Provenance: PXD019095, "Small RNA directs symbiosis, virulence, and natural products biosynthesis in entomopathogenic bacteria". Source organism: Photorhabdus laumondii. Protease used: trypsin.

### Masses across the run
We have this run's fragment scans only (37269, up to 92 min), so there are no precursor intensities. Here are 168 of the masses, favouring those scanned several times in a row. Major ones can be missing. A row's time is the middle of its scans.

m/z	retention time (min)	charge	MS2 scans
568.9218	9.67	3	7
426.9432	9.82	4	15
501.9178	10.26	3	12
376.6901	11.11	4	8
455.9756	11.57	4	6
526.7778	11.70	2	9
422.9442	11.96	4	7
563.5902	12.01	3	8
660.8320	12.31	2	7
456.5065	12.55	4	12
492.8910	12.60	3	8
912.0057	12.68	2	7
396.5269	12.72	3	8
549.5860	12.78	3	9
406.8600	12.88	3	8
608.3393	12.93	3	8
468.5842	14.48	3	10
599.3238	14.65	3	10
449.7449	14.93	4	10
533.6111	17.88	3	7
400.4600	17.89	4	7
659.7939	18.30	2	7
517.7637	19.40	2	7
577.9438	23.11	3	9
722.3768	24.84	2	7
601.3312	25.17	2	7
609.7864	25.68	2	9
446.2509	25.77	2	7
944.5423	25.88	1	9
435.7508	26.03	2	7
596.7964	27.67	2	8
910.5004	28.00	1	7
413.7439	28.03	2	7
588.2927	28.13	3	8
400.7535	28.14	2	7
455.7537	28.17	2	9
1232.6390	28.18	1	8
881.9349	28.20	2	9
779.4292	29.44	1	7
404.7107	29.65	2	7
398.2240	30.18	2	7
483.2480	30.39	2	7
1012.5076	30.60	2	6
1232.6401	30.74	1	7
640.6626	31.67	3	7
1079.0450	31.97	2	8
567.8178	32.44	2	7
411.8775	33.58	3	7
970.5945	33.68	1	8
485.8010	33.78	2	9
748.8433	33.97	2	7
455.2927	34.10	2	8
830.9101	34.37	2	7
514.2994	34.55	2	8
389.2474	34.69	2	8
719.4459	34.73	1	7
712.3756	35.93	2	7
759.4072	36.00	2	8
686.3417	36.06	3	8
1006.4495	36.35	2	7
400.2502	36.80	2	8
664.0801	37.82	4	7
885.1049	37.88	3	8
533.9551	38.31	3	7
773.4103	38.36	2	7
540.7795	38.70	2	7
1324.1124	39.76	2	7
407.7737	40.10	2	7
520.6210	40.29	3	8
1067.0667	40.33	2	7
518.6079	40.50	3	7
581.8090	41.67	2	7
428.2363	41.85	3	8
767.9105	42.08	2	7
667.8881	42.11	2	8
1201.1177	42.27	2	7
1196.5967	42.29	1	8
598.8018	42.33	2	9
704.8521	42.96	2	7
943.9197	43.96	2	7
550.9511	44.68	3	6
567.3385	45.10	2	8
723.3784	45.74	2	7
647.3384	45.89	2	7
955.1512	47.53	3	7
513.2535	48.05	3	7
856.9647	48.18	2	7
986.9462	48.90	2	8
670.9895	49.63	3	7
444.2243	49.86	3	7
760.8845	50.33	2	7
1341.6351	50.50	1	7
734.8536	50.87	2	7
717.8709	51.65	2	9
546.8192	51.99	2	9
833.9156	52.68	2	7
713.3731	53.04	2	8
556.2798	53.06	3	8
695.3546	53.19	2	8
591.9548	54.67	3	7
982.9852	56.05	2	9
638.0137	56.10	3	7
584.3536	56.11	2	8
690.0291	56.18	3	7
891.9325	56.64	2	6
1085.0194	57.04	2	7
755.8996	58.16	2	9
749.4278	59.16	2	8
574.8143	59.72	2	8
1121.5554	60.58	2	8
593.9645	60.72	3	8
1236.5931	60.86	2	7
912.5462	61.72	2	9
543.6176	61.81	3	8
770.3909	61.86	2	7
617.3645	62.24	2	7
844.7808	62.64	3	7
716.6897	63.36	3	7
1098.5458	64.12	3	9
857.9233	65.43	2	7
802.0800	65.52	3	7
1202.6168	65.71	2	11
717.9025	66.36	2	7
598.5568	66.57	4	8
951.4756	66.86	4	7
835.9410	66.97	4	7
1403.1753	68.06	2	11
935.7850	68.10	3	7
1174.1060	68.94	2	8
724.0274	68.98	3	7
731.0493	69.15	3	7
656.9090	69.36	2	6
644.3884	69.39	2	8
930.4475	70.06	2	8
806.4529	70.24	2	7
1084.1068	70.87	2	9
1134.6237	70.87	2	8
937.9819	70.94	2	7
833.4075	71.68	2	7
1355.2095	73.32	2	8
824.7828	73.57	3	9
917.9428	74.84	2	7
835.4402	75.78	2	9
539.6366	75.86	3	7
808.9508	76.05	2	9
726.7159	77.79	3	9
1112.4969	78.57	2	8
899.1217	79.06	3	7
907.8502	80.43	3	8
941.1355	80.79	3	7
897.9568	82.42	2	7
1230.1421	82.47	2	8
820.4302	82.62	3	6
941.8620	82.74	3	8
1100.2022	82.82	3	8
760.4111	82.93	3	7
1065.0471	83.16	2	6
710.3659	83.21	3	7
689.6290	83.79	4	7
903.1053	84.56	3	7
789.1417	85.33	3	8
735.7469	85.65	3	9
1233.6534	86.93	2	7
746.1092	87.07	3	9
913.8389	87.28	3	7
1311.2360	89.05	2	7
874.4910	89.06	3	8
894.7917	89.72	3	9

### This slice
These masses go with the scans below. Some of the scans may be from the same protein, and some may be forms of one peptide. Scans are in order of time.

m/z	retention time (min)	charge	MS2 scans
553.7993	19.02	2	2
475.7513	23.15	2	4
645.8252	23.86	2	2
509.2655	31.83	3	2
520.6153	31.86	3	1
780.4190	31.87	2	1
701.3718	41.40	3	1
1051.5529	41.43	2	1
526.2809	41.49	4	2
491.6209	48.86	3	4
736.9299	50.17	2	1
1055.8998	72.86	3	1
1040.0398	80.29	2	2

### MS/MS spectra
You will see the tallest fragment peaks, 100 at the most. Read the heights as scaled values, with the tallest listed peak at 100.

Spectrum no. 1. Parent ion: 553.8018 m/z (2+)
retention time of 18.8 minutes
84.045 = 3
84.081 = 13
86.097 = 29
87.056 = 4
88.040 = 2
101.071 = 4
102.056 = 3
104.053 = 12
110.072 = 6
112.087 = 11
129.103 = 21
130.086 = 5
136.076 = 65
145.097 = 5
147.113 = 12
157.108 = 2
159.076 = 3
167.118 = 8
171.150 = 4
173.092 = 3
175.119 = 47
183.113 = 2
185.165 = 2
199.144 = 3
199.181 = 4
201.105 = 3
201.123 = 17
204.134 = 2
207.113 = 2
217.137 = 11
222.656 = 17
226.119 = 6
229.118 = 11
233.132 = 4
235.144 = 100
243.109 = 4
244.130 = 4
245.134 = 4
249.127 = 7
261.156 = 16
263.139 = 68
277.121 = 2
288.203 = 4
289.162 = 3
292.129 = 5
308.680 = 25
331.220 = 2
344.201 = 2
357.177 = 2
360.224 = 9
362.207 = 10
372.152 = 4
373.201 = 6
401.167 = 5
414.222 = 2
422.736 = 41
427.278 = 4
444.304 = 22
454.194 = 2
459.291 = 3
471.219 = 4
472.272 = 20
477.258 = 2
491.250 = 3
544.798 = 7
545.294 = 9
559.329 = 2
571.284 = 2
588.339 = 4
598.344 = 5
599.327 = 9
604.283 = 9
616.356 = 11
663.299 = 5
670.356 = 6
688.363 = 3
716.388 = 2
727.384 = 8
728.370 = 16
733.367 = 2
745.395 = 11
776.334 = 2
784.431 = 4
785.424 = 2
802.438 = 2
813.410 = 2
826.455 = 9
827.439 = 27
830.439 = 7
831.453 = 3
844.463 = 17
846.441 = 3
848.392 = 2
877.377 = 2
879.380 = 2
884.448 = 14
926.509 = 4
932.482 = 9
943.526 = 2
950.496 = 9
Ion assignments:
| m/z | ion |
|---|---|
| 235.14 | a2 |
| 263.14 | b2 |
| 136.08 | Imm-Y |
| 175.12 | y1 |
| 422.74 | y7^2+ |
| 86.10 | Imm-L/I |
| 827.44 | y7-NH3 |
| 308.68 | y5^2+ |
| 444.30 | y3 |
| 472.27 | y8^2+ |
| 844.46 | y7 |
| 201.12 | VE-CO internal |
| 728.37 | y6-NH3 |
| 229.12 | VE internal |
| 745.40 | y6 |
| 616.36 | y5 |
| 112.09 | Imm-R-NH3 |
| 362.21 | b3 |
| 599.33 | y5-NH3 |
| 826.46 | y7-H2O |
| 545.29 | precursor-NH3^2+ |
| 932.48 | b8 |
| 727.38 | y6-H2O |
| 544.80 | precursor-H2O^2+ |
| 373.20 | y6^2+ |
| 401.17 | VEGD internal |
| 663.30 | b6 |
| 598.34 | y5-H2O |
| 427.28 | y3-NH3 |
| 926.51 | y8-NH3 |
| 171.15 | VV-CO internal |
| 102.06 | Imm-E |
| 199.14 | VV internal |
| 84.05 | Imm-E-H2O |
| 491.25 | b4 |
| 943.53 | y8 |
| 344.20 | b3-H2O |
| 157.11 | y1-H2O |
| 88.04 | Imm-D |
| 559.33 | y4 |
| 414.22 | y7-NH3^2+ |
| 331.22 | y2 |
Call: YVVEGDLRR
Estimated confidence: almost certain, 99%

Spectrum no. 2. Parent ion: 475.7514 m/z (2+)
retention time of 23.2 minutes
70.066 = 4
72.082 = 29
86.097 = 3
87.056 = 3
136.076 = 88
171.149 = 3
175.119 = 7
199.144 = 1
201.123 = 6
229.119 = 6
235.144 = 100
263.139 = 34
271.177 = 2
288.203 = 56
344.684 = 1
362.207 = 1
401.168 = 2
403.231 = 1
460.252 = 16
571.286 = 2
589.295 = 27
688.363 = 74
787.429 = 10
Compared with scan 1, the neutral mass is about 156.10 Da lighter. Shared peaks include scan 1's b2, b3 and y1. Moved by the same mass: scan 1's y3 to 288.20 (y2 here), y4 to 403.23 (y3 here), y5 to 460.25 (y4 here), y6 to 589.30 (y5 here), y7 to 688.36 (y6 here).
Ion assignments:
| m/z | ion |
|---|---|
| 235.14 | a2 |
| 136.08 | Imm-Y |
| 688.36 | y6 |
| 288.20 | y2 |
| 263.14 | b2 |
| 72.08 | Imm-V |
| 589.30 | y5 |
| 460.25 | y4 |
| 787.43 | y7 |
| 175.12 | y1 |
| 229.12 | VE internal |
| 201.12 | VE-CO internal |
| 86.10 | Imm-L/I |
| 171.15 | VV-CO internal |
| 271.18 | y2-NH3 |
| 401.17 | VEGD internal |
| 571.29 | y5-H2O |
| 403.23 | y3 |
| 344.68 | y6^2+ |
| 362.21 | b3 |
| 199.14 | VV internal |
Call: YVVEGDLR
Estimated confidence: almost certain, 99%

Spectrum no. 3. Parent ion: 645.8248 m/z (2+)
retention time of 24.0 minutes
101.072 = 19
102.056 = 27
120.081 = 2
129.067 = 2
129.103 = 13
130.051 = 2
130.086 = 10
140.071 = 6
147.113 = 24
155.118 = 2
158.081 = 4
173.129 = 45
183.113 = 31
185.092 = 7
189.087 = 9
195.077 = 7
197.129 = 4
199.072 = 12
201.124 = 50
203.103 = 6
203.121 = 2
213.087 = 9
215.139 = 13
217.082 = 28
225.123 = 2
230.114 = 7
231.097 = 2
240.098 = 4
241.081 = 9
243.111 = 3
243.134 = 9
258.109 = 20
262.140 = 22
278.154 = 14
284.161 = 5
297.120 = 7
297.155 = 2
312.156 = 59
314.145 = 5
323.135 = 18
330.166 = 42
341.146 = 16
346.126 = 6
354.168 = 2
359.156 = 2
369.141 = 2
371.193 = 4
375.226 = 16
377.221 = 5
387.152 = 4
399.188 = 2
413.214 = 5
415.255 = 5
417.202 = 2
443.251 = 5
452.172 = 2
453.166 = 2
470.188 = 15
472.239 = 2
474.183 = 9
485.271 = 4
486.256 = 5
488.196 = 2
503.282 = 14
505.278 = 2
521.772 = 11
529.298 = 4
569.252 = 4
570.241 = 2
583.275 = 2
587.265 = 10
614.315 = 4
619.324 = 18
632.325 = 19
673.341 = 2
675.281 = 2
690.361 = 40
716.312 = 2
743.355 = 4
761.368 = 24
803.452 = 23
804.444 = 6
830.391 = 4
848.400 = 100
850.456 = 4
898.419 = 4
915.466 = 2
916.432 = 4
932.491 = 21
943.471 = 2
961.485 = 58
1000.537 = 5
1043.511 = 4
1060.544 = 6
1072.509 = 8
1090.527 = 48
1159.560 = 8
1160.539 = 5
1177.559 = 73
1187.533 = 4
Ion assignments:
| m/z | ion |
|---|---|
| 848.40 | y7 |
| 1177.56 | y10 |
| 312.16 | b3-H2O |
| 961.49 | y8 |
| 201.12 | b2 |
| 1090.53 | y9 |
| 173.13 | a2 |
| 330.17 | b3 |
| 183.11 | b2-H2O |
| 217.08 | SE internal |
| 102.06 | Imm-E |
| 147.11 | y1 |
| 761.37 | y6 |
| 262.14 | y2 |
| 258.11 | EQ internal |
| 632.33 | y5 |
| 101.07 | Imm-Q |
| 375.23 | y3 |
| 503.28 | y4 |
| 215.14 | EL-CO internal |
| 129.10 | y1-H2O |
| 199.07 | SE-H2O internal |
| 130.09 | y1-NH3 |
| 189.09 | SE-CO internal |
| 474.18 | SEEQ internal |
| 243.13 | EL internal |
| 1072.51 | y9-H2O |
| 230.11 | EQ-CO internal |
| 346.13 | SEE internal |
| 443.25 | b4 |
| 415.26 | a4 |
| 486.26 | y4-NH3 |
| 1160.54 | y10-NH3 |
| 387.15 | EEQ internal |
| 371.19 | EQI internal |
| 898.42 | b8-H2O |
| 485.27 | y4-H2O |
| 614.32 | y5-H2O |
| 916.43 | b8 |
| 830.39 | y7-H2O |
| 743.36 | y6-H2O |
| 240.10 | EQ-H2O internal |
| 943.47 | y8-H2O |
| 417.20 | SELS internal |
| 225.12 | EL-H2O internal |
| 369.14 | EEQ-H2O internal |
| 472.24 | y8-H2O^2+ |
Call: ISELSEEQIDK
Estimated confidence: almost certain, 99%

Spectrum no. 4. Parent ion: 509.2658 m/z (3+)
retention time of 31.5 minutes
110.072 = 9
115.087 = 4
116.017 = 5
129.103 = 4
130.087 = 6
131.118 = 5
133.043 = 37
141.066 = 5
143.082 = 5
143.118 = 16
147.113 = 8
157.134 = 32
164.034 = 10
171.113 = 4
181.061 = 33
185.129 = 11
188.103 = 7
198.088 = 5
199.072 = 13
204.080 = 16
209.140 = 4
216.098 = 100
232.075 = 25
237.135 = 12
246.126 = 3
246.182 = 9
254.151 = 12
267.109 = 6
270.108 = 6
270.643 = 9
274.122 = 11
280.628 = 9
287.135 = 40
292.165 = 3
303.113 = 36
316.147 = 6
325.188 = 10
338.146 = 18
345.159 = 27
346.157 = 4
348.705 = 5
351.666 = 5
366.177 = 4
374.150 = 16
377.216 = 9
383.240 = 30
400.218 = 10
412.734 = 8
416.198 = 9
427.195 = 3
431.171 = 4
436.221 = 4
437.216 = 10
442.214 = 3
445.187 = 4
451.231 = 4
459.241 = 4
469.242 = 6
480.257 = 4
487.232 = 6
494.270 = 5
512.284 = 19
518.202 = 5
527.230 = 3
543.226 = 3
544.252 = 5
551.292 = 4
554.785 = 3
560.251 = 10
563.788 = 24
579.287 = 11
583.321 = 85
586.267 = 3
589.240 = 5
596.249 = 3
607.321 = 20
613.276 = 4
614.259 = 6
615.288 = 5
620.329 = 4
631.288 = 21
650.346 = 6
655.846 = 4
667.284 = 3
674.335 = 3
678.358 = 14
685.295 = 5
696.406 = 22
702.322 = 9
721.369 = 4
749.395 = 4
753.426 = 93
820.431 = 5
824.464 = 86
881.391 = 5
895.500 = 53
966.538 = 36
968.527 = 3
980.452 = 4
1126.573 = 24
Ion assignments:
| m/z | ion |
|---|---|
| 216.10 | b2 |
| 753.43 | y7 |
| 824.46 | y8 |
| 583.32 | y5 |
| 895.50 | y9 |
| 287.14 | b3 |
| 133.04 | Imm-C(cam) |
| 303.11 | C[+57.0215]AA internal |
| 966.54 | y10 |
| 157.13 | AI-CO internal |
| 383.24 | y3 |
| 345.16 | AIC[+57.0215] internal |
| 232.08 | C[+57.0215]A internal |
| 1126.57 | y11 |
| 563.79 | y11^2+ |
| 696.41 | y6 |
| 631.29 | b6 |
| 512.28 | y4 |
| 338.15 | AEH internal |
| 374.15 | C[+57.0215]AAA internal |
| 204.08 | C[+57.0215]A-CO internal |
| 143.12 | GI-CO internal |
| 199.07 | b2-NH3 |
| 237.14 | HV internal |
| 274.12 | IC[+57.0215] internal |
| 185.13 | AI internal |
| 437.22 | AEHV internal |
| 400.22 | b4 |
| 560.25 | b5 |
| 246.18 | y2 |
| 377.22 | y7^2+ |
| 702.32 | b7 |
| 110.07 | Imm-H |
| 416.20 | AIC[+57.0215]A internal |
| 147.11 | y1 |
| 412.73 | y8^2+ |
| 188.10 | a2 |
| 130.09 | y1-NH3 |
| 614.26 | b6-NH3 |
| 270.11 | b3-NH3 |
| 267.11 | EH internal |
| 494.27 | y4-H2O |
| 143.08 | AA internal |
| 348.71 | y6^2+ |
| 685.30 | b7-NH3 |
| 198.09 | b2-H2O |
| 366.18 | EHV internal |
| 613.28 | b6-H2O |
| 451.23 | IAEH internal |
| 620.33 | y12^2+ |
| 129.10 | y1-H2O |
| 655.85 | y13^2+ |
| 171.11 | GI internal |
| 346.16 | AIC[+57.0215] internal isotope |
| 115.09 | AA-CO internal |
| 480.26 | y14^3+ |
| 209.14 | HV-CO internal |
| 292.17 | y5^2+ |
| 554.79 | y11-H2O^2+ |
| 543.23 | b5-NH3 |
| 674.34 | a7 |
| 246.13 | IC[+57.0215]-CO internal |
Call: SQAIC[+57.0215]AAAGIAEHVK
Estimated confidence: almost certain, 99%

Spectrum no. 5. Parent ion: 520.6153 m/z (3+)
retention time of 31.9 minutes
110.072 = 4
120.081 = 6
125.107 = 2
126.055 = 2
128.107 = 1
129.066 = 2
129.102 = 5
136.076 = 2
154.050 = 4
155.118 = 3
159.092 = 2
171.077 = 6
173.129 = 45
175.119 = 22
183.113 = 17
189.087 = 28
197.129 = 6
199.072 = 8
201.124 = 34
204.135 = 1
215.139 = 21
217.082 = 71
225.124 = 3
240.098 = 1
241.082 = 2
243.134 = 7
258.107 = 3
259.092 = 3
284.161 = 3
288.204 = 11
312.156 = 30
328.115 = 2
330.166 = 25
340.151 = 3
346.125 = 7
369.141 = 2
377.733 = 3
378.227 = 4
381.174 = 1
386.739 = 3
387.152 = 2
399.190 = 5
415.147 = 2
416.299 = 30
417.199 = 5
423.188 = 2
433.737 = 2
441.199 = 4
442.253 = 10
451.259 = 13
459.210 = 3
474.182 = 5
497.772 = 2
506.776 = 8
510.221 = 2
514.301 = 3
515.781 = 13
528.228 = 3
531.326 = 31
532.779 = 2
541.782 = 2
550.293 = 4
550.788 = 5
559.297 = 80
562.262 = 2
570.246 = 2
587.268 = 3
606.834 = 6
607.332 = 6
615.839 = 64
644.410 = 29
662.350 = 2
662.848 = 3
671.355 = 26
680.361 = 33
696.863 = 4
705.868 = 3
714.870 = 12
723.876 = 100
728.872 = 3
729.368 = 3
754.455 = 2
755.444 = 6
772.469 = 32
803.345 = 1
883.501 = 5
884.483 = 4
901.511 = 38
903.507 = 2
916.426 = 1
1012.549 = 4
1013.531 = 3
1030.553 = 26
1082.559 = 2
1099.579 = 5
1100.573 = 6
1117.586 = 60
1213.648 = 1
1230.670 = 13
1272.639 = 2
Relative to scan 3, this peptide measures about 269.19 Da heavier. Shared peaks include that scan's b2, b3 and b8. Shifted by that mass: that scan's y1 to 416.30 (y3 here), y2 to 531.33 (y4 here), y3 to 644.41 (y5 here), y4 to 772.47 (y6 here), y5 to 901.51 (y7 here).
Ion assignments:
| m/z | ion |
|---|---|
| 723.88 | y12^2+ |
| 559.30 | y9^2+ |
| 217.08 | SE internal |
| 615.84 | y10^2+ |
| 1117.59 | y9 |
| 173.13 | a2 |
| 901.51 | y7 |
| 201.12 | b2 |
| 680.36 | y11^2+ |
| 772.47 | y6 |
| 531.33 | y4 |
| 416.30 | y3 |
| 312.16 | b3-H2O |
| 644.41 | y5 |
| 189.09 | SE-CO internal |
| 671.36 | y11-H2O^2+ |
| 1030.55 | y8 |
| 330.17 | b3 |
| 175.12 | y1 |
| 215.14 | EL-CO internal |
| 183.11 | b2-H2O |
| 515.78 | y8^2+ |
| 1230.67 | y10 |
| 451.26 | y7^2+ |
| 714.87 | y12-H2O^2+ |
| 288.20 | y2 |
| 442.25 | y7-H2O^2+ |
| 506.78 | y8-H2O^2+ |
| 199.07 | SE-H2O internal |
| 346.13 | SEE internal |
| 243.13 | EL internal |
| 607.33 | y10-NH3^2+ |
| 606.83 | y10-H2O^2+ |
| 1100.57 | y9-H2O isotope |
| 755.44 | y6-NH3 |
| 550.79 | y9-NH3^2+ |
| 417.20 | SELS internal |
| 883.50 | y7-H2O |
| 1099.58 | y9-H2O |
| 474.18 | SEEQ internal |
| 378.23 | y6-NH3^2+ |
| 884.48 | y7-NH3 |
| 550.29 | y9-H2O^2+ |
| 1012.55 | y8-H2O |
| 377.73 | y6-H2O^2+ |
| 258.11 | EQ internal |
| 225.12 | EL-H2O internal |
| 459.21 | ELSE internal |
| 386.74 | y6^2+ |
| 1013.53 | y8-NH3 |
| 514.30 | y4-NH3 |
| 259.09 | EE internal |
| 369.14 | EEQ-H2O internal |
| 1272.64 | b11 |
| 328.12 | SEE-H2O internal |
| 241.08 | EE-H2O internal |
| 387.15 | EEQ internal |
| 754.46 | y6-H2O |
| 240.10 | EQ-H2O internal |
| 1213.65 | y10-NH3 |
| 916.43 | b8 |
Call: ISELSEEQIDKLR
Estimated confidence: almost certain, 99%

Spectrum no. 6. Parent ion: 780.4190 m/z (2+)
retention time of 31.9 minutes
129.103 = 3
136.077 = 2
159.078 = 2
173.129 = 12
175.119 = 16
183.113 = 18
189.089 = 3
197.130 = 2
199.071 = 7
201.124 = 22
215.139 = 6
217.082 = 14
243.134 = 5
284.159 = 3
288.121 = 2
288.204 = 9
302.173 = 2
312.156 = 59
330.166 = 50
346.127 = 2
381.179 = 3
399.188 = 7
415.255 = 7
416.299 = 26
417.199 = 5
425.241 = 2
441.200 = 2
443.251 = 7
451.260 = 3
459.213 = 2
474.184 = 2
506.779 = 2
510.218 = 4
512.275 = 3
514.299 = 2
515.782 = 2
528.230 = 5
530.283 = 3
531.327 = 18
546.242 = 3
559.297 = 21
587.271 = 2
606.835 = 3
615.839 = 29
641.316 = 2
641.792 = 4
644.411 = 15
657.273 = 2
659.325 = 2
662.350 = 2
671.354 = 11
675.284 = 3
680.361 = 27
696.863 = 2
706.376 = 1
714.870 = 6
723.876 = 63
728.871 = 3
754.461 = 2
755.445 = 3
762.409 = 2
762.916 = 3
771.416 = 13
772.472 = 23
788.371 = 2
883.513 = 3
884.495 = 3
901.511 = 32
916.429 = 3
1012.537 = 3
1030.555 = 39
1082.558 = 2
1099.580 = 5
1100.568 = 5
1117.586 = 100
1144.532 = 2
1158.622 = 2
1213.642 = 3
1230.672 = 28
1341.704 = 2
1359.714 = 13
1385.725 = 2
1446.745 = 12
The same neutral mass as scan 5, in a different charge state and at about the same time. The peaks in common include that scan's y8, y8^2+, y9, y9^2+, y10, y10^2+, y11^2+ and y12^2+.
Ion assignments:
| m/z | ion |
|---|---|
| 1117.59 | y9 |
| 723.88 | y12^2+ |
| 312.16 | b3-H2O |
| 330.17 | b3 |
| 1030.56 | y8 |
| 901.51 | y7 |
| 615.84 | y10^2+ |
| 1230.67 | y10 |
| 680.36 | y11^2+ |
| 416.30 | y3 |
| 772.47 | y6 |
| 201.12 | b2 |
| 559.30 | y9^2+ |
| 531.33 | y4 |
| 183.11 | b2-H2O |
| 175.12 | y1 |
| 644.41 | y5 |
| 217.08 | SE internal |
| 771.42 | precursor-H2O^2+ |
| 1359.71 | y11 |
| 1446.75 | y12 |
| 173.13 | a2 |
| 671.35 | y11-H2O^2+ |
| 288.20 | y2 |
| 443.25 | b4 |
| 199.07 | SE-H2O internal |
| 415.26 | a4 |
| 215.14 | EL-CO internal |
| 714.87 | y12-H2O^2+ |
| 1100.57 | y9-NH3 |
| 1099.58 | y9-H2O |
| 243.13 | EL internal |
| 417.20 | SELS internal |
| 916.43 | b8 |
| 1012.54 | y8-H2O |
| 606.84 | y10-H2O^2+ |
| 451.26 | y7^2+ |
| 530.28 | b5 |
| 1213.64 | y10-NH3 |
| 755.45 | y6-NH3 |
| 512.28 | b5-H2O |
| 189.09 | SE-CO internal |
| 425.24 | b4-H2O |
| 515.78 | y8^2+ |
| 659.33 | b6 |
| 346.13 | SEE internal |
| 302.17 | a3 |
| 459.21 | ELSE internal |
| 641.32 | b6-H2O |
| 754.46 | y6-H2O |
| 788.37 | b7 |
| 474.18 | SEEQ internal |
| 1341.70 | y11-H2O |
| 1144.53 | b10 |
| 506.78 | y8-H2O^2+ |
| 514.30 | y4-NH3 |
| 1385.73 | b12 |
Call: ISELSEEQIDKLR
Estimated confidence: almost certain, 99%

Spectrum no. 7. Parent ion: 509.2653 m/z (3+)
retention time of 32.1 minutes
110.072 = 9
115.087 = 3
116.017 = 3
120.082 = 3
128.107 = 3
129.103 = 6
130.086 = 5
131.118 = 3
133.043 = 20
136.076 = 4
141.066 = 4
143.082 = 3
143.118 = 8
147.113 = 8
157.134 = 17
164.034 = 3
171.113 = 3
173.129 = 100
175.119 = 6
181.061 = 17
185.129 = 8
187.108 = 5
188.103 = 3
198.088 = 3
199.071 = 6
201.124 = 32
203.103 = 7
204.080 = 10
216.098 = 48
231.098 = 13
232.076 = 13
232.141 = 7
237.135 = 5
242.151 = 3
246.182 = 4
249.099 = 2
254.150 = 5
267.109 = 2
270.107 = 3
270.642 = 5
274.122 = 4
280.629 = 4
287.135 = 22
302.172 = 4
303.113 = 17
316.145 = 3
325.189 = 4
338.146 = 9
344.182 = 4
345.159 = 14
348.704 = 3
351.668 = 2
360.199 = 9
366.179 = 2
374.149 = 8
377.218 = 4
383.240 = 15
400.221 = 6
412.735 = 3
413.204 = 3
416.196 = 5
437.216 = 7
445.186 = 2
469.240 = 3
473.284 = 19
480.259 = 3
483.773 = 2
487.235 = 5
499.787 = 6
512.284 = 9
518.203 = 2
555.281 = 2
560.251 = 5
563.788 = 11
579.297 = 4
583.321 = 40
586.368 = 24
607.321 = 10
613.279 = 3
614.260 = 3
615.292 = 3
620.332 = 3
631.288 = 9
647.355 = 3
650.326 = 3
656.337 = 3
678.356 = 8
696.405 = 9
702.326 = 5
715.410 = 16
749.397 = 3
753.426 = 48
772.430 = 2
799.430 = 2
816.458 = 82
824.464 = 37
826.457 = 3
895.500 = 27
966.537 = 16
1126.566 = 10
The same precursor as scan 4. The peaks in common include scan 4's y8, y8^2+, y9, y10, y11, y11^2+, y12^2+ and y14^3+.
Ion assignments:
| m/z | ion |
|---|---|
| 216.10 | b2 |
| 753.43 | y7 |
| 583.32 | y5 |
| 824.46 | y8 |
| 895.50 | y9 |
| 287.14 | b3 |
| 133.04 | Imm-C(cam) |
| 303.11 | C[+57.0215]AA internal |
| 966.54 | y10 |
| 383.24 | y3 |
| 345.16 | AIC[+57.0215] internal |
| 563.79 | y11^2+ |
| 1126.57 | y11 |
| 696.41 | y6 |
| 338.15 | AEH internal |
| 110.07 | Imm-H |
| 512.28 | y4 |
| 631.29 | b6 |
| 147.11 | y1 |
| 374.15 | C[+57.0215]AAA internal |
| 437.22 | AEHV internal |
| 129.10 | y1-H2O |
| 199.07 | b2-NH3 |
| 400.22 | b4 |
| 416.20 | AIC[+57.0215]A internal |
| 560.25 | b5 |
| 130.09 | y1-NH3 |
| 702.33 | b7 |
| 246.18 | y2 |
| 377.22 | y7^2+ |
| 348.70 | y6^2+ |
| 412.74 | y8^2+ |
| 613.28 | b6-H2O |
| 242.15 | AGI internal |
| 188.10 | a2 |
| 270.11 | b3-NH3 |
| 614.26 | b6-NH3 |
| 620.33 | y12^2+ |
| 198.09 | b2-H2O |
| 480.26 | y14^3+ |
| 483.77 | y10^2+ |
| 366.18 | EHV internal |
Call: SQAIC[+57.0215]AAAGIAEHVK
Estimated confidence: almost certain, 99%
Probable second peptide in the scan: TVTELLQGR (2+), giving y1 175.12, b2 201.12, y2 232.14, b3 302.17, y3 360.20, y4 473.28, y5 586.37, y6 715.41, y7 816.46

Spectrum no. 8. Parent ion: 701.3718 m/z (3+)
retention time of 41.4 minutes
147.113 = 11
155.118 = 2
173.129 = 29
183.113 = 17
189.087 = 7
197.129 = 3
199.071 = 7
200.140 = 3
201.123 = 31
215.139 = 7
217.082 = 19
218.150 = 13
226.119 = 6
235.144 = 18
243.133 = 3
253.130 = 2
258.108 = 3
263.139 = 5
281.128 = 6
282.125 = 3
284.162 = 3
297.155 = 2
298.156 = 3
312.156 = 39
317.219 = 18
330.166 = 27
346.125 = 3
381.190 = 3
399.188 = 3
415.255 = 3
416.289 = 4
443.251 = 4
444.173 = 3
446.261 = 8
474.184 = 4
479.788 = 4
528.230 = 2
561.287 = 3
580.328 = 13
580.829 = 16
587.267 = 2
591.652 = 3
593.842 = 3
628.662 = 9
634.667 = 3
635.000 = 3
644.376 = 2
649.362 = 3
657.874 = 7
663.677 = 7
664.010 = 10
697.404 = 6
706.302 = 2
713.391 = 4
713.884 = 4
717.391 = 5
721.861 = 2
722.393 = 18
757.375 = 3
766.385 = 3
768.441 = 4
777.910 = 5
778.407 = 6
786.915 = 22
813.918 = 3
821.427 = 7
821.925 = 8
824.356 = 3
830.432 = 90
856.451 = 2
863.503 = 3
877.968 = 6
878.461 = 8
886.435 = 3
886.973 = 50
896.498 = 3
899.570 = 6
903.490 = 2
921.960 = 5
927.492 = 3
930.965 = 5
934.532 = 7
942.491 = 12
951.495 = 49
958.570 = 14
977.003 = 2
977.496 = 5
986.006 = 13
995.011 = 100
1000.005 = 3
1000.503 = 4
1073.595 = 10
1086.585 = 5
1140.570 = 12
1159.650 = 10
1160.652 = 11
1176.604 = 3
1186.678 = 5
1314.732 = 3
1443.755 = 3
Relative to scan 5, the neutral mass is about 542.27 Da heavier. Recurring here: scan 5's b2 and b3. Moved by the same mass: scan 5's y1 to 717.39 (y6 here), y3 to 958.57 (y8 here), y4 to 1073.60 (y9 here), y5 to 1186.68 (y10 here), y6 to 1314.73 (y11 here).
Ion assignments:
| m/z | ion |
|---|---|
| 995.01 | y17^2+ |
| 830.43 | y14^2+ |
| 886.97 | y15^2+ |
| 951.50 | y16^2+ |
| 312.16 | b3-H2O |
| 201.12 | b2 |
| 173.13 | a2 |
| 330.17 | b3 |
| 786.92 | y13^2+ |
| 217.08 | SE internal |
| 317.22 | y3 |
| 722.39 | y12^2+ |
| 183.11 | b2-H2O |
| 958.57 | y8 |
| 986.01 | y17-H2O^2+ |
| 218.15 | y2 |
| 942.49 | y16-H2O^2+ |
| 147.11 | y1 |
| 1073.60 | y9 |
| 664.01 | y17^3+ isotope |
| 878.46 | y15-NH3^2+ |
| 821.93 | y14-NH3^2+ |
| 446.26 | y4 |
| 663.68 | y17^3+ |
| 657.87 | y11^2+ |
| 821.43 | y14-H2O^2+ |
| 215.14 | EL-CO internal |
| 189.09 | SE-CO internal |
| 199.07 | SE-H2O internal |
| 877.97 | y15-H2O^2+ |
| 778.41 | y13-NH3^2+ |
| 1186.68 | y10 |
| 777.91 | y13-H2O^2+ |
| 717.39 | y6 |
| 443.25 | b4 |
| 713.88 | y12-NH3^2+ |
| 479.79 | y8^2+ |
| 713.39 | y12-H2O^2+ |
| 474.18 | SEEQ internal |
| 1314.73 | y11 |
| 243.13 | EL internal |
| 635.00 | y16^3+ isotope |
| 591.65 | y15^3+ |
| 415.26 | a4 |
| 258.11 | EQ internal |
| 593.84 | y10^2+ |
| 346.13 | SEE internal |
| 200.14 | y2-H2O |
| 649.36 | y11-NH3^2+ |
| 561.29 | y5 |
| 634.67 | y16^3+ |
Call: ISELSEEQIDKLRDEVAK
Estimated confidence: almost certain, 99%

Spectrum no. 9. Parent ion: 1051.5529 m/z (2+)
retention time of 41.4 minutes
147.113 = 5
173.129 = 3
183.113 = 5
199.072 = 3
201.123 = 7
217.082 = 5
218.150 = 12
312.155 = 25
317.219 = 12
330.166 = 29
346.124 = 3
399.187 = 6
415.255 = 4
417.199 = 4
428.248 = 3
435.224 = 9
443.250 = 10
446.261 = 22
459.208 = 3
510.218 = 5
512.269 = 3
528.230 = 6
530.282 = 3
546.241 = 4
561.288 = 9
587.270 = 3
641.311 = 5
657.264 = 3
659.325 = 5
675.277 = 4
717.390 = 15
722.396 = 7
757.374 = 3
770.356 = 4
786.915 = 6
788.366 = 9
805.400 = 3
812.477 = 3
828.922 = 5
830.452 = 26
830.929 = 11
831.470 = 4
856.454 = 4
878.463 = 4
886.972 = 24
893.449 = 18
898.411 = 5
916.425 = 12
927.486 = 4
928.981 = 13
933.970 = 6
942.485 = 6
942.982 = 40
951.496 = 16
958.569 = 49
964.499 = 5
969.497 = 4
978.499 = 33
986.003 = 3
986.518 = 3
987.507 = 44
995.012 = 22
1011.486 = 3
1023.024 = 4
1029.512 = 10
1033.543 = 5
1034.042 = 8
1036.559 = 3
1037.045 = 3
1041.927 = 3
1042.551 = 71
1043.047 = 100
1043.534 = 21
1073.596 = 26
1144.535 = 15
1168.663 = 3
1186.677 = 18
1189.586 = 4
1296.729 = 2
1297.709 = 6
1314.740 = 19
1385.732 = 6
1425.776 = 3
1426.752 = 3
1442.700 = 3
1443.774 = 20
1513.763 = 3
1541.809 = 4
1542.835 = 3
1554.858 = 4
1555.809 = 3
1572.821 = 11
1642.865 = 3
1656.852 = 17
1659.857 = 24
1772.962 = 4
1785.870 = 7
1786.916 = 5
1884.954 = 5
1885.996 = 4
The same neutral mass as scan 8, at another charge and at about the same time. Recurring here: that scan's y9, y10, y11, y12^2+, y13^2+, y15^2+, y16^2+ and y17^2+.
Ion assignments:
| m/z | ion |
|---|---|
| 1043.05 | precursor-NH3^2+ |
| 1042.55 | precursor-H2O^2+ |
| 958.57 | y8 |
| 942.98 | b16^2+ |
| 978.50 | b17^2+ |
| 330.17 | b3 |
| 1073.60 | y9 |
| 312.16 | b3-H2O |
| 886.97 | y15^2+ |
| 1659.86 | y14 |
| 446.26 | y4 |
| 995.01 | y17^2+ |
| 1043.53 | precursor-NH3^2+ isotope |
| 1443.77 | y12 |
| 1314.74 | y11 |
| 893.45 | b15^2+ |
| 1186.68 | y10 |
| 1656.85 | b14 |
| 951.50 | y16^2+ |
| 1144.54 | b10 |
| 717.39 | y6 |
| 218.15 | y2 |
| 317.22 | y3 |
| 916.43 | b8 |
| 1572.82 | y13 |
| 1029.51 | b9 |
| 443.25 | b4 |
| 788.37 | b7 |
| 561.29 | y5 |
| 201.12 | b2 |
| 722.40 | y12^2+ |
| 933.97 | b16-H2O^2+ |
| 942.49 | y16-H2O^2+ |
| 1297.71 | y11-NH3 |
| 786.92 | y13^2+ |
| 1884.95 | b16 |
| 183.11 | b2-H2O |
| 217.08 | SE internal |
| 147.11 | y1 |
| 659.33 | b6 |
| 641.31 | b6-H2O |
| 898.41 | b8-H2O |
| 828.92 | b14^2+ |
| 415.26 | a4 |
| 878.46 | y15-NH3^2+ |
| 969.50 | b17-H2O^2+ |
| 417.20 | SELS internal |
| 1541.81 | b13 |
| 770.36 | b7-H2O |
| 986.52 | y17-H2O^2+ isotope |
| 512.27 | b5-H2O |
| 1542.84 | b13 isotope |
| 1168.66 | y10-H2O |
| 530.28 | b5 |
| 1426.75 | y12-NH3 |
| 986.00 | y17-H2O^2+ |
| 1555.81 | y13-NH3 |
| 1425.78 | y12-H2O |
| 459.21 | ELSE internal |
| 199.07 | SE-H2O internal |
| 173.13 | a2 |
| 346.12 | SEE internal |
| 428.25 | y4-H2O |
| 1296.73 | y11-H2O |
Call: ISELSEEQIDKLRDEVAK
Estimated confidence: almost certain, 99%

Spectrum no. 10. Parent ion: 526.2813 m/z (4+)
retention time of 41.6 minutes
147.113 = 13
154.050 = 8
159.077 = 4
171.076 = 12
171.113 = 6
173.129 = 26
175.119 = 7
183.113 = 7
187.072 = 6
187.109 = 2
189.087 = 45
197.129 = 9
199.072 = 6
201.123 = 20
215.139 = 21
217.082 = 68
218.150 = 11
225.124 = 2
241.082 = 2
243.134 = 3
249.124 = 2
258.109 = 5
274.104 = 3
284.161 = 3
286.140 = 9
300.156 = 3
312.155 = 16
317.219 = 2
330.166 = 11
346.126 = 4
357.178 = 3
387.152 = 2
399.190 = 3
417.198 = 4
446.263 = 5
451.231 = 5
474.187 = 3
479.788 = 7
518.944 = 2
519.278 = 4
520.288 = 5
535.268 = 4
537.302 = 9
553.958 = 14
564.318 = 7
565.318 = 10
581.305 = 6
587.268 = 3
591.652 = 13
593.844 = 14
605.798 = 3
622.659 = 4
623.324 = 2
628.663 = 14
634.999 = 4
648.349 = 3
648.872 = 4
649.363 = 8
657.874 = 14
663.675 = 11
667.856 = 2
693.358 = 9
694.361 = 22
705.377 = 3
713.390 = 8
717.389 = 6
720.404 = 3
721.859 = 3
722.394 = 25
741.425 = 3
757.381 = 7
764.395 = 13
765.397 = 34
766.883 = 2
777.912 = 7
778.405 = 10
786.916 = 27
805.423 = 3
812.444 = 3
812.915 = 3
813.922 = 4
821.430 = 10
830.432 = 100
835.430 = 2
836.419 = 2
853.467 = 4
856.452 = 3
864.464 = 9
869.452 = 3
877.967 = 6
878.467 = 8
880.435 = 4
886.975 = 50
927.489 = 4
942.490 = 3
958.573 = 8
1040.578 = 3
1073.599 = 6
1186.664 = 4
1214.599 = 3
The same neutral mass as scan 8, at another charge and at about the same time. Shared peaks include scan 8's y10^2+, y11^2+, y12^2+, y13^2+, y14^2+, y15^2+, y15^3+ and y17^3+.
Ion assignments:
| m/z | ion |
|---|---|
| 830.43 | y14^2+ |
| 217.08 | SE internal |
| 886.98 | y15^2+ |
| 189.09 | SE-CO internal |
| 786.92 | y13^2+ |
| 173.13 | a2 |
| 722.39 | y12^2+ |
| 215.14 | EL-CO internal |
| 201.12 | b2 |
| 312.16 | b3-H2O |
| 593.84 | y10^2+ |
| 553.96 | y14^3+ |
| 657.87 | y11^2+ |
| 147.11 | y1 |
| 591.65 | y15^3+ |
| 663.68 | y17^3+ |
| 330.17 | b3 |
| 218.15 | y2 |
| 821.43 | y14-H2O^2+ |
| 778.41 | y13-NH3^2+ |
| 537.30 | y9^2+ |
| 693.36 | b12^2+ |
| 649.36 | y11-NH3^2+ |
| 878.47 | y15-NH3^2+ |
| 713.39 | y12-H2O^2+ |
| 958.57 | y8 |
| 479.79 | y8^2+ |
| 777.91 | y13-H2O^2+ |
| 183.11 | b2-H2O |
| 877.97 | y15-H2O^2+ |
| 199.07 | SE-H2O internal |
| 171.11 | VA internal |
| 1073.60 | y9 |
| 717.39 | y6 |
| 446.26 | y4 |
| 258.11 | EQ internal |
| 648.87 | y11-H2O^2+ |
| 346.13 | SEE internal |
| 417.20 | SELS internal |
| 474.19 | SEEQ internal |
| 243.13 | EL internal |
| 300.16 | EVA internal |
| 942.49 | y16-H2O^2+ |
| 387.15 | EEQ internal |
| 225.12 | EL-H2O internal |
| 317.22 | y3 |
Call: ISELSEEQIDKLRDEVAK
Estimated confidence: almost certain, 99%
Probable second peptide in the scan: ADVAEIFER (2+), giving y1 175.12, b2 187.07, b3 286.14, b4 357.18, y3 451.23, y4 564.32, y6 764.40

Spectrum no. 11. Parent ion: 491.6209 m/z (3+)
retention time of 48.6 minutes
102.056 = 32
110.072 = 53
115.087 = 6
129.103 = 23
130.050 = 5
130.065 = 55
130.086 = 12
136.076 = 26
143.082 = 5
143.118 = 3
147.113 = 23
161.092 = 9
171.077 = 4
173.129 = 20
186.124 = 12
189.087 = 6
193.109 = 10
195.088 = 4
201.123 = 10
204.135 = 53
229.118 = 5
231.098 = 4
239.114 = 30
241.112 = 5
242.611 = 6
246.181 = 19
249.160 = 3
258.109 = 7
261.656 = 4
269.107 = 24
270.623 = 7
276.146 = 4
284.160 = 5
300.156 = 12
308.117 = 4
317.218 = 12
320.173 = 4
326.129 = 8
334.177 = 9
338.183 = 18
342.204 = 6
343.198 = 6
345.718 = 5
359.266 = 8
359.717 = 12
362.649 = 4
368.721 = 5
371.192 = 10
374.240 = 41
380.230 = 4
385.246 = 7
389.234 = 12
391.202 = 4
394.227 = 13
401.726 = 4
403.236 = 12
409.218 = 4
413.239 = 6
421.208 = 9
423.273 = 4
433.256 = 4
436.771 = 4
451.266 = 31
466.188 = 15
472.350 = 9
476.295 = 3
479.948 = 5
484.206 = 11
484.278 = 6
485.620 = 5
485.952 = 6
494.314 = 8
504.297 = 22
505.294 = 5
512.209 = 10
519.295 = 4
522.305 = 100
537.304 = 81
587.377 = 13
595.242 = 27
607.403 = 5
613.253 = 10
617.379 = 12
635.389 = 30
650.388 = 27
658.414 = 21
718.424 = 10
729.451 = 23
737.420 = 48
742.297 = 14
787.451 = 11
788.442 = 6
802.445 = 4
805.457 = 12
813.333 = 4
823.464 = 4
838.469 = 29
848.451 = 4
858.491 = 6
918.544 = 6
Ion assignments:
| m/z | ion |
|---|---|
| 522.31 | b5 |
| 537.30 | y5 |
| 110.07 | Imm-H |
| 204.14 | y2 |
| 737.42 | y7 |
| 374.24 | y4 |
| 451.27 | b4 |
| 635.39 | b6 |
| 239.11 | b2 |
| 838.47 | y8 |
| 650.39 | y6 |
| 136.08 | Imm-Y |
| 129.10 | y1-H2O |
| 147.11 | y1 |
| 504.30 | b5-H2O |
| 173.13 | TV-CO internal |
| 338.18 | b3 |
| 317.22 | y3 |
| 617.38 | b6-H2O |
| 130.09 | y1-NH3 |
| 186.12 | y2-H2O |
| 403.24 | b8-H2O^2+ |
| 359.72 | b7-H2O^2+ |
| 805.46 | b8-H2O |
| 201.12 | TV internal |
| 718.42 | b7-H2O |
| 421.21 | SIYG internal |
| 161.09 | TS-CO internal |
| 334.18 | IYG internal |
| 494.31 | a5 |
| 385.25 | TVIA internal |
| 189.09 | TS internal |
| 918.54 | b9-H2O |
| 485.95 | precursor-H2O^3+ isotope |
| 485.62 | precursor-H2O^3+ |
| 368.72 | b7^2+ |
| 505.29 | b5-H2O isotope |
| 433.26 | b4-H2O |
| 320.17 | b3-H2O |
| 391.20 | YGIG internal |
| 171.08 | TS-H2O internal |
| 261.66 | b5^2+ |
| 423.27 | a4 |
| 823.46 | b8 |
Call: HTVIALTSIYGIGK
Estimated confidence: almost certain, 99%
Probable second peptide in the scan: HMGWTEAADLIVK (3+), giving y2 246.18, b2 269.11, b3 326.13, y3 359.27, y4 472.35, b4 512.21, y5 587.38, b5 613.25, y6 658.41, y7 729.45, b6 742.30, b7 813.33, y8 858.49

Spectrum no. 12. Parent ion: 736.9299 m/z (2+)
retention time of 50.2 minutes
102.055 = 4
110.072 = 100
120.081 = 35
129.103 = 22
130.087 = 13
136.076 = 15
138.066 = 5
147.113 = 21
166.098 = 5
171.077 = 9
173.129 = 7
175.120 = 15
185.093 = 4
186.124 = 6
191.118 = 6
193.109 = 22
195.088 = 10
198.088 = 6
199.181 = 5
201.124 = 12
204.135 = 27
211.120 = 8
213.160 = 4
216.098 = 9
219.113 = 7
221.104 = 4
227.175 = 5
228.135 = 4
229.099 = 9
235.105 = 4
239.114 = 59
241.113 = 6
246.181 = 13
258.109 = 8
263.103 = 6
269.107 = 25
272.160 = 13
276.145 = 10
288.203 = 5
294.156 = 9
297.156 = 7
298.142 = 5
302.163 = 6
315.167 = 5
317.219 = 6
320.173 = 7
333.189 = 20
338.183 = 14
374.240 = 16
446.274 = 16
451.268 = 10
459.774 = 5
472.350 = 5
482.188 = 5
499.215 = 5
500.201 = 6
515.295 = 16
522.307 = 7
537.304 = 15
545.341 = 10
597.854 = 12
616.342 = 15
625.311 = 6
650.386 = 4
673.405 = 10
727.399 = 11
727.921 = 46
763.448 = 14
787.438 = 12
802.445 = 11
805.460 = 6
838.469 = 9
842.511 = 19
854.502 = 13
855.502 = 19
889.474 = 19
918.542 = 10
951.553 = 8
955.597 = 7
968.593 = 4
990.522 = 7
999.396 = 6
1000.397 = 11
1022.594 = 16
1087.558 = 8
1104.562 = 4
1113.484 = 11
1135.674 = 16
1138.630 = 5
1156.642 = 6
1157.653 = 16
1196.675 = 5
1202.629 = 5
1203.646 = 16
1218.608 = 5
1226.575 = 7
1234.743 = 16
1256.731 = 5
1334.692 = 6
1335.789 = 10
The same neutral mass as scan 11, in a different charge state, but 2 min later. Shared peaks include that scan's b5, y1, y2, y3, y4, y5, y6 and y8.
Ion assignments:
| m/z | ion |
|---|---|
| 110.07 | Imm-H |
| 239.11 | b2 |
| 727.92 | precursor-H2O^2+ |
| 204.14 | y2 |
| 129.10 | y1-H2O |
| 147.11 | y1 |
| 1234.74 | y12 |
| 374.24 | y4 |
| 1022.59 | y10 |
| 1135.67 | y11 |
| 537.30 | y5 |
| 136.08 | Imm-Y |
| 338.18 | b3 |
| 130.09 | y1-NH3 |
| 201.12 | TV internal |
| 451.27 | b4 |
| 918.54 | b9-H2O |
| 1335.79 | y13 |
| 838.47 | y8 |
| 951.55 | y9 |
| 211.12 | a2 |
| 522.31 | b5 |
| 320.17 | b3-H2O |
| 173.13 | TV-CO internal |
| 317.22 | y3 |
| 1156.64 | b11 |
| 805.46 | b8-H2O |
| 186.12 | y2-H2O |
| 1138.63 | b11-H2O |
| 459.77 | b9-H2O^2+ |
| 228.14 | GIG internal |
| 221.10 | b2-H2O |
| 650.39 | y6 |
| 213.16 | VI internal |
Call: HTVIALTSIYGIGK
Estimated confidence: almost certain, 99%
Probable second peptide in the scan: FDGNAC[+57.0215]VLLNNTSEQVIGTR (3+), giving y1 175.12, b2 263.10, y3 333.19, y4 446.27, y5 545.34, y6 673.41, y7 802.45, y8 889.47, y9 990.52, y10 1104.56, y11 1218.61

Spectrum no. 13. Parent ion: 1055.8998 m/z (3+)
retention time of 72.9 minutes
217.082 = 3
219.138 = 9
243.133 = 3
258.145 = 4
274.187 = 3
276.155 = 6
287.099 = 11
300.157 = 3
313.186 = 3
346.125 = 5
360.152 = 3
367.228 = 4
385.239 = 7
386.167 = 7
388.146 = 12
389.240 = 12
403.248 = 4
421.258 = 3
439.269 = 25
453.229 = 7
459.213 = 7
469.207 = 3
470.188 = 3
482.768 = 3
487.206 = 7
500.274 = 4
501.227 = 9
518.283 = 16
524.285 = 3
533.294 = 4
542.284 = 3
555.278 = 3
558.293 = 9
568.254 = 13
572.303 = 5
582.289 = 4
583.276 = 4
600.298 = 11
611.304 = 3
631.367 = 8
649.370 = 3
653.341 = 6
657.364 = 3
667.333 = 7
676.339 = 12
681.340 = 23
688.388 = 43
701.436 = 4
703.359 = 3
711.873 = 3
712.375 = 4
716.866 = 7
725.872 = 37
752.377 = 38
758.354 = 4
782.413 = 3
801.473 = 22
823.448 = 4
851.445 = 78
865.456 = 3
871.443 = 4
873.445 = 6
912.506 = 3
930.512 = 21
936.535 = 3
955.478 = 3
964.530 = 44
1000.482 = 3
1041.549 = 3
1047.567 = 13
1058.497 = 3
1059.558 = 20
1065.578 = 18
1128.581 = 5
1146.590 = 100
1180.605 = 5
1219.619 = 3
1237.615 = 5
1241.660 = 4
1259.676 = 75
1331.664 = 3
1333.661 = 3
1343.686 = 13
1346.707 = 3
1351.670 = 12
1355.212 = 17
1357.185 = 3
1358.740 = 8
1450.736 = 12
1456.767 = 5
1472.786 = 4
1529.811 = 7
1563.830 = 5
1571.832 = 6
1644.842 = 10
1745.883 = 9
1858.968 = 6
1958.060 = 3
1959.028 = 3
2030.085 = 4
Ion assignments: none
Call: no reliable match

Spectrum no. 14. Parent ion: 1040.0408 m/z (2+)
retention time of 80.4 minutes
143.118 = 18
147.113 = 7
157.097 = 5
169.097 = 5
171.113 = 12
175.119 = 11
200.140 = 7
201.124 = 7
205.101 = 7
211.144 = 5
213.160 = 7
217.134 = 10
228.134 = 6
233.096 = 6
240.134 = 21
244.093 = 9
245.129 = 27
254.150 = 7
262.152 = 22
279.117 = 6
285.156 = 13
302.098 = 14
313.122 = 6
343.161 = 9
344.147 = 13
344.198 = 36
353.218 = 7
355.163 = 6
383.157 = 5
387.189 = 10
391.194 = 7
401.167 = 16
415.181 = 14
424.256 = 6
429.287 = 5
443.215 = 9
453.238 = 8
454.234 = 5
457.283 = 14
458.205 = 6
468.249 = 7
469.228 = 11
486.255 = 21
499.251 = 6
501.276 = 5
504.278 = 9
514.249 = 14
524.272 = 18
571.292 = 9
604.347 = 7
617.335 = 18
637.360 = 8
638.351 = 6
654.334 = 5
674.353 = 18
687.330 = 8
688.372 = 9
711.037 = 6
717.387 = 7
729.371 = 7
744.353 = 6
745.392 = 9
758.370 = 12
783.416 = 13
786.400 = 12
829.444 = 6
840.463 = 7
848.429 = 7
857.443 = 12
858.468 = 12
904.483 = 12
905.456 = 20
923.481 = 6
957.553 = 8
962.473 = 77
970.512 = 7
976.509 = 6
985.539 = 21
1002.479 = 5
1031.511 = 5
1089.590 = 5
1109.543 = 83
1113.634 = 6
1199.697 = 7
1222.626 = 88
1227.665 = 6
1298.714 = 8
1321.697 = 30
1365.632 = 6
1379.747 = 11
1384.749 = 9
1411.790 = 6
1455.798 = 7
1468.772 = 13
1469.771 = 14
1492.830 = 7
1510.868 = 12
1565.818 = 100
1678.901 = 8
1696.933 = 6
Ion assignments: none
Call: unassigned
A peptide near this m/z would explain some peaks: VANDLPFVLFGGMNVLESR (2+), giving b2 171.11, y1 175.12, y2 262.15, b3 285.16, y3 391.19, y4 504.28, y6 717.39, y7 848.43, y8 905.46, y9 962.47, y10 1109.54, y11 1222.63, y12 1321.70, y13 1468.77, y14 1565.82, y15 1678.90

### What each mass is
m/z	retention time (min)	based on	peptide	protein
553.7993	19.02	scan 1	YVVEGDLRR	rpsM
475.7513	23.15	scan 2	YVVEGDLR	rpsM
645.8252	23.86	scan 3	ISELSEEQIDK	rpsM
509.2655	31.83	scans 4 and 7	SQAIC[+57.0215]AAAGIAEHVK	rpsM
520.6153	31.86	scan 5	ISELSEEQIDKLR	rpsM
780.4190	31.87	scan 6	ISELSEEQIDKLR	rpsM
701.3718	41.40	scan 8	ISELSEEQIDKLRDEVAK	rpsM
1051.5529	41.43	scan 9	ISELSEEQIDKLRDEVAK	rpsM
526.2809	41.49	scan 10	ISELSEEQIDKLRDEVAK	rpsM
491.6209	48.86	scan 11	HTVIALTSIYGIGK	rpsM
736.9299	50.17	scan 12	HTVIALTSIYGIGK	rpsM
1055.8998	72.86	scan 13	not assigned	-
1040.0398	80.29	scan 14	not assigned	-

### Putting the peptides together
- Scans 1, 2, 3, 4, 5, 6, 7, 8, 9, 10, 11 and 12: 7 peptides of Small ribosomal subunit protein uS13 (rpsM, Q7MYH2). These scans cover residues 14-27 and 30-71 of its 118 residues.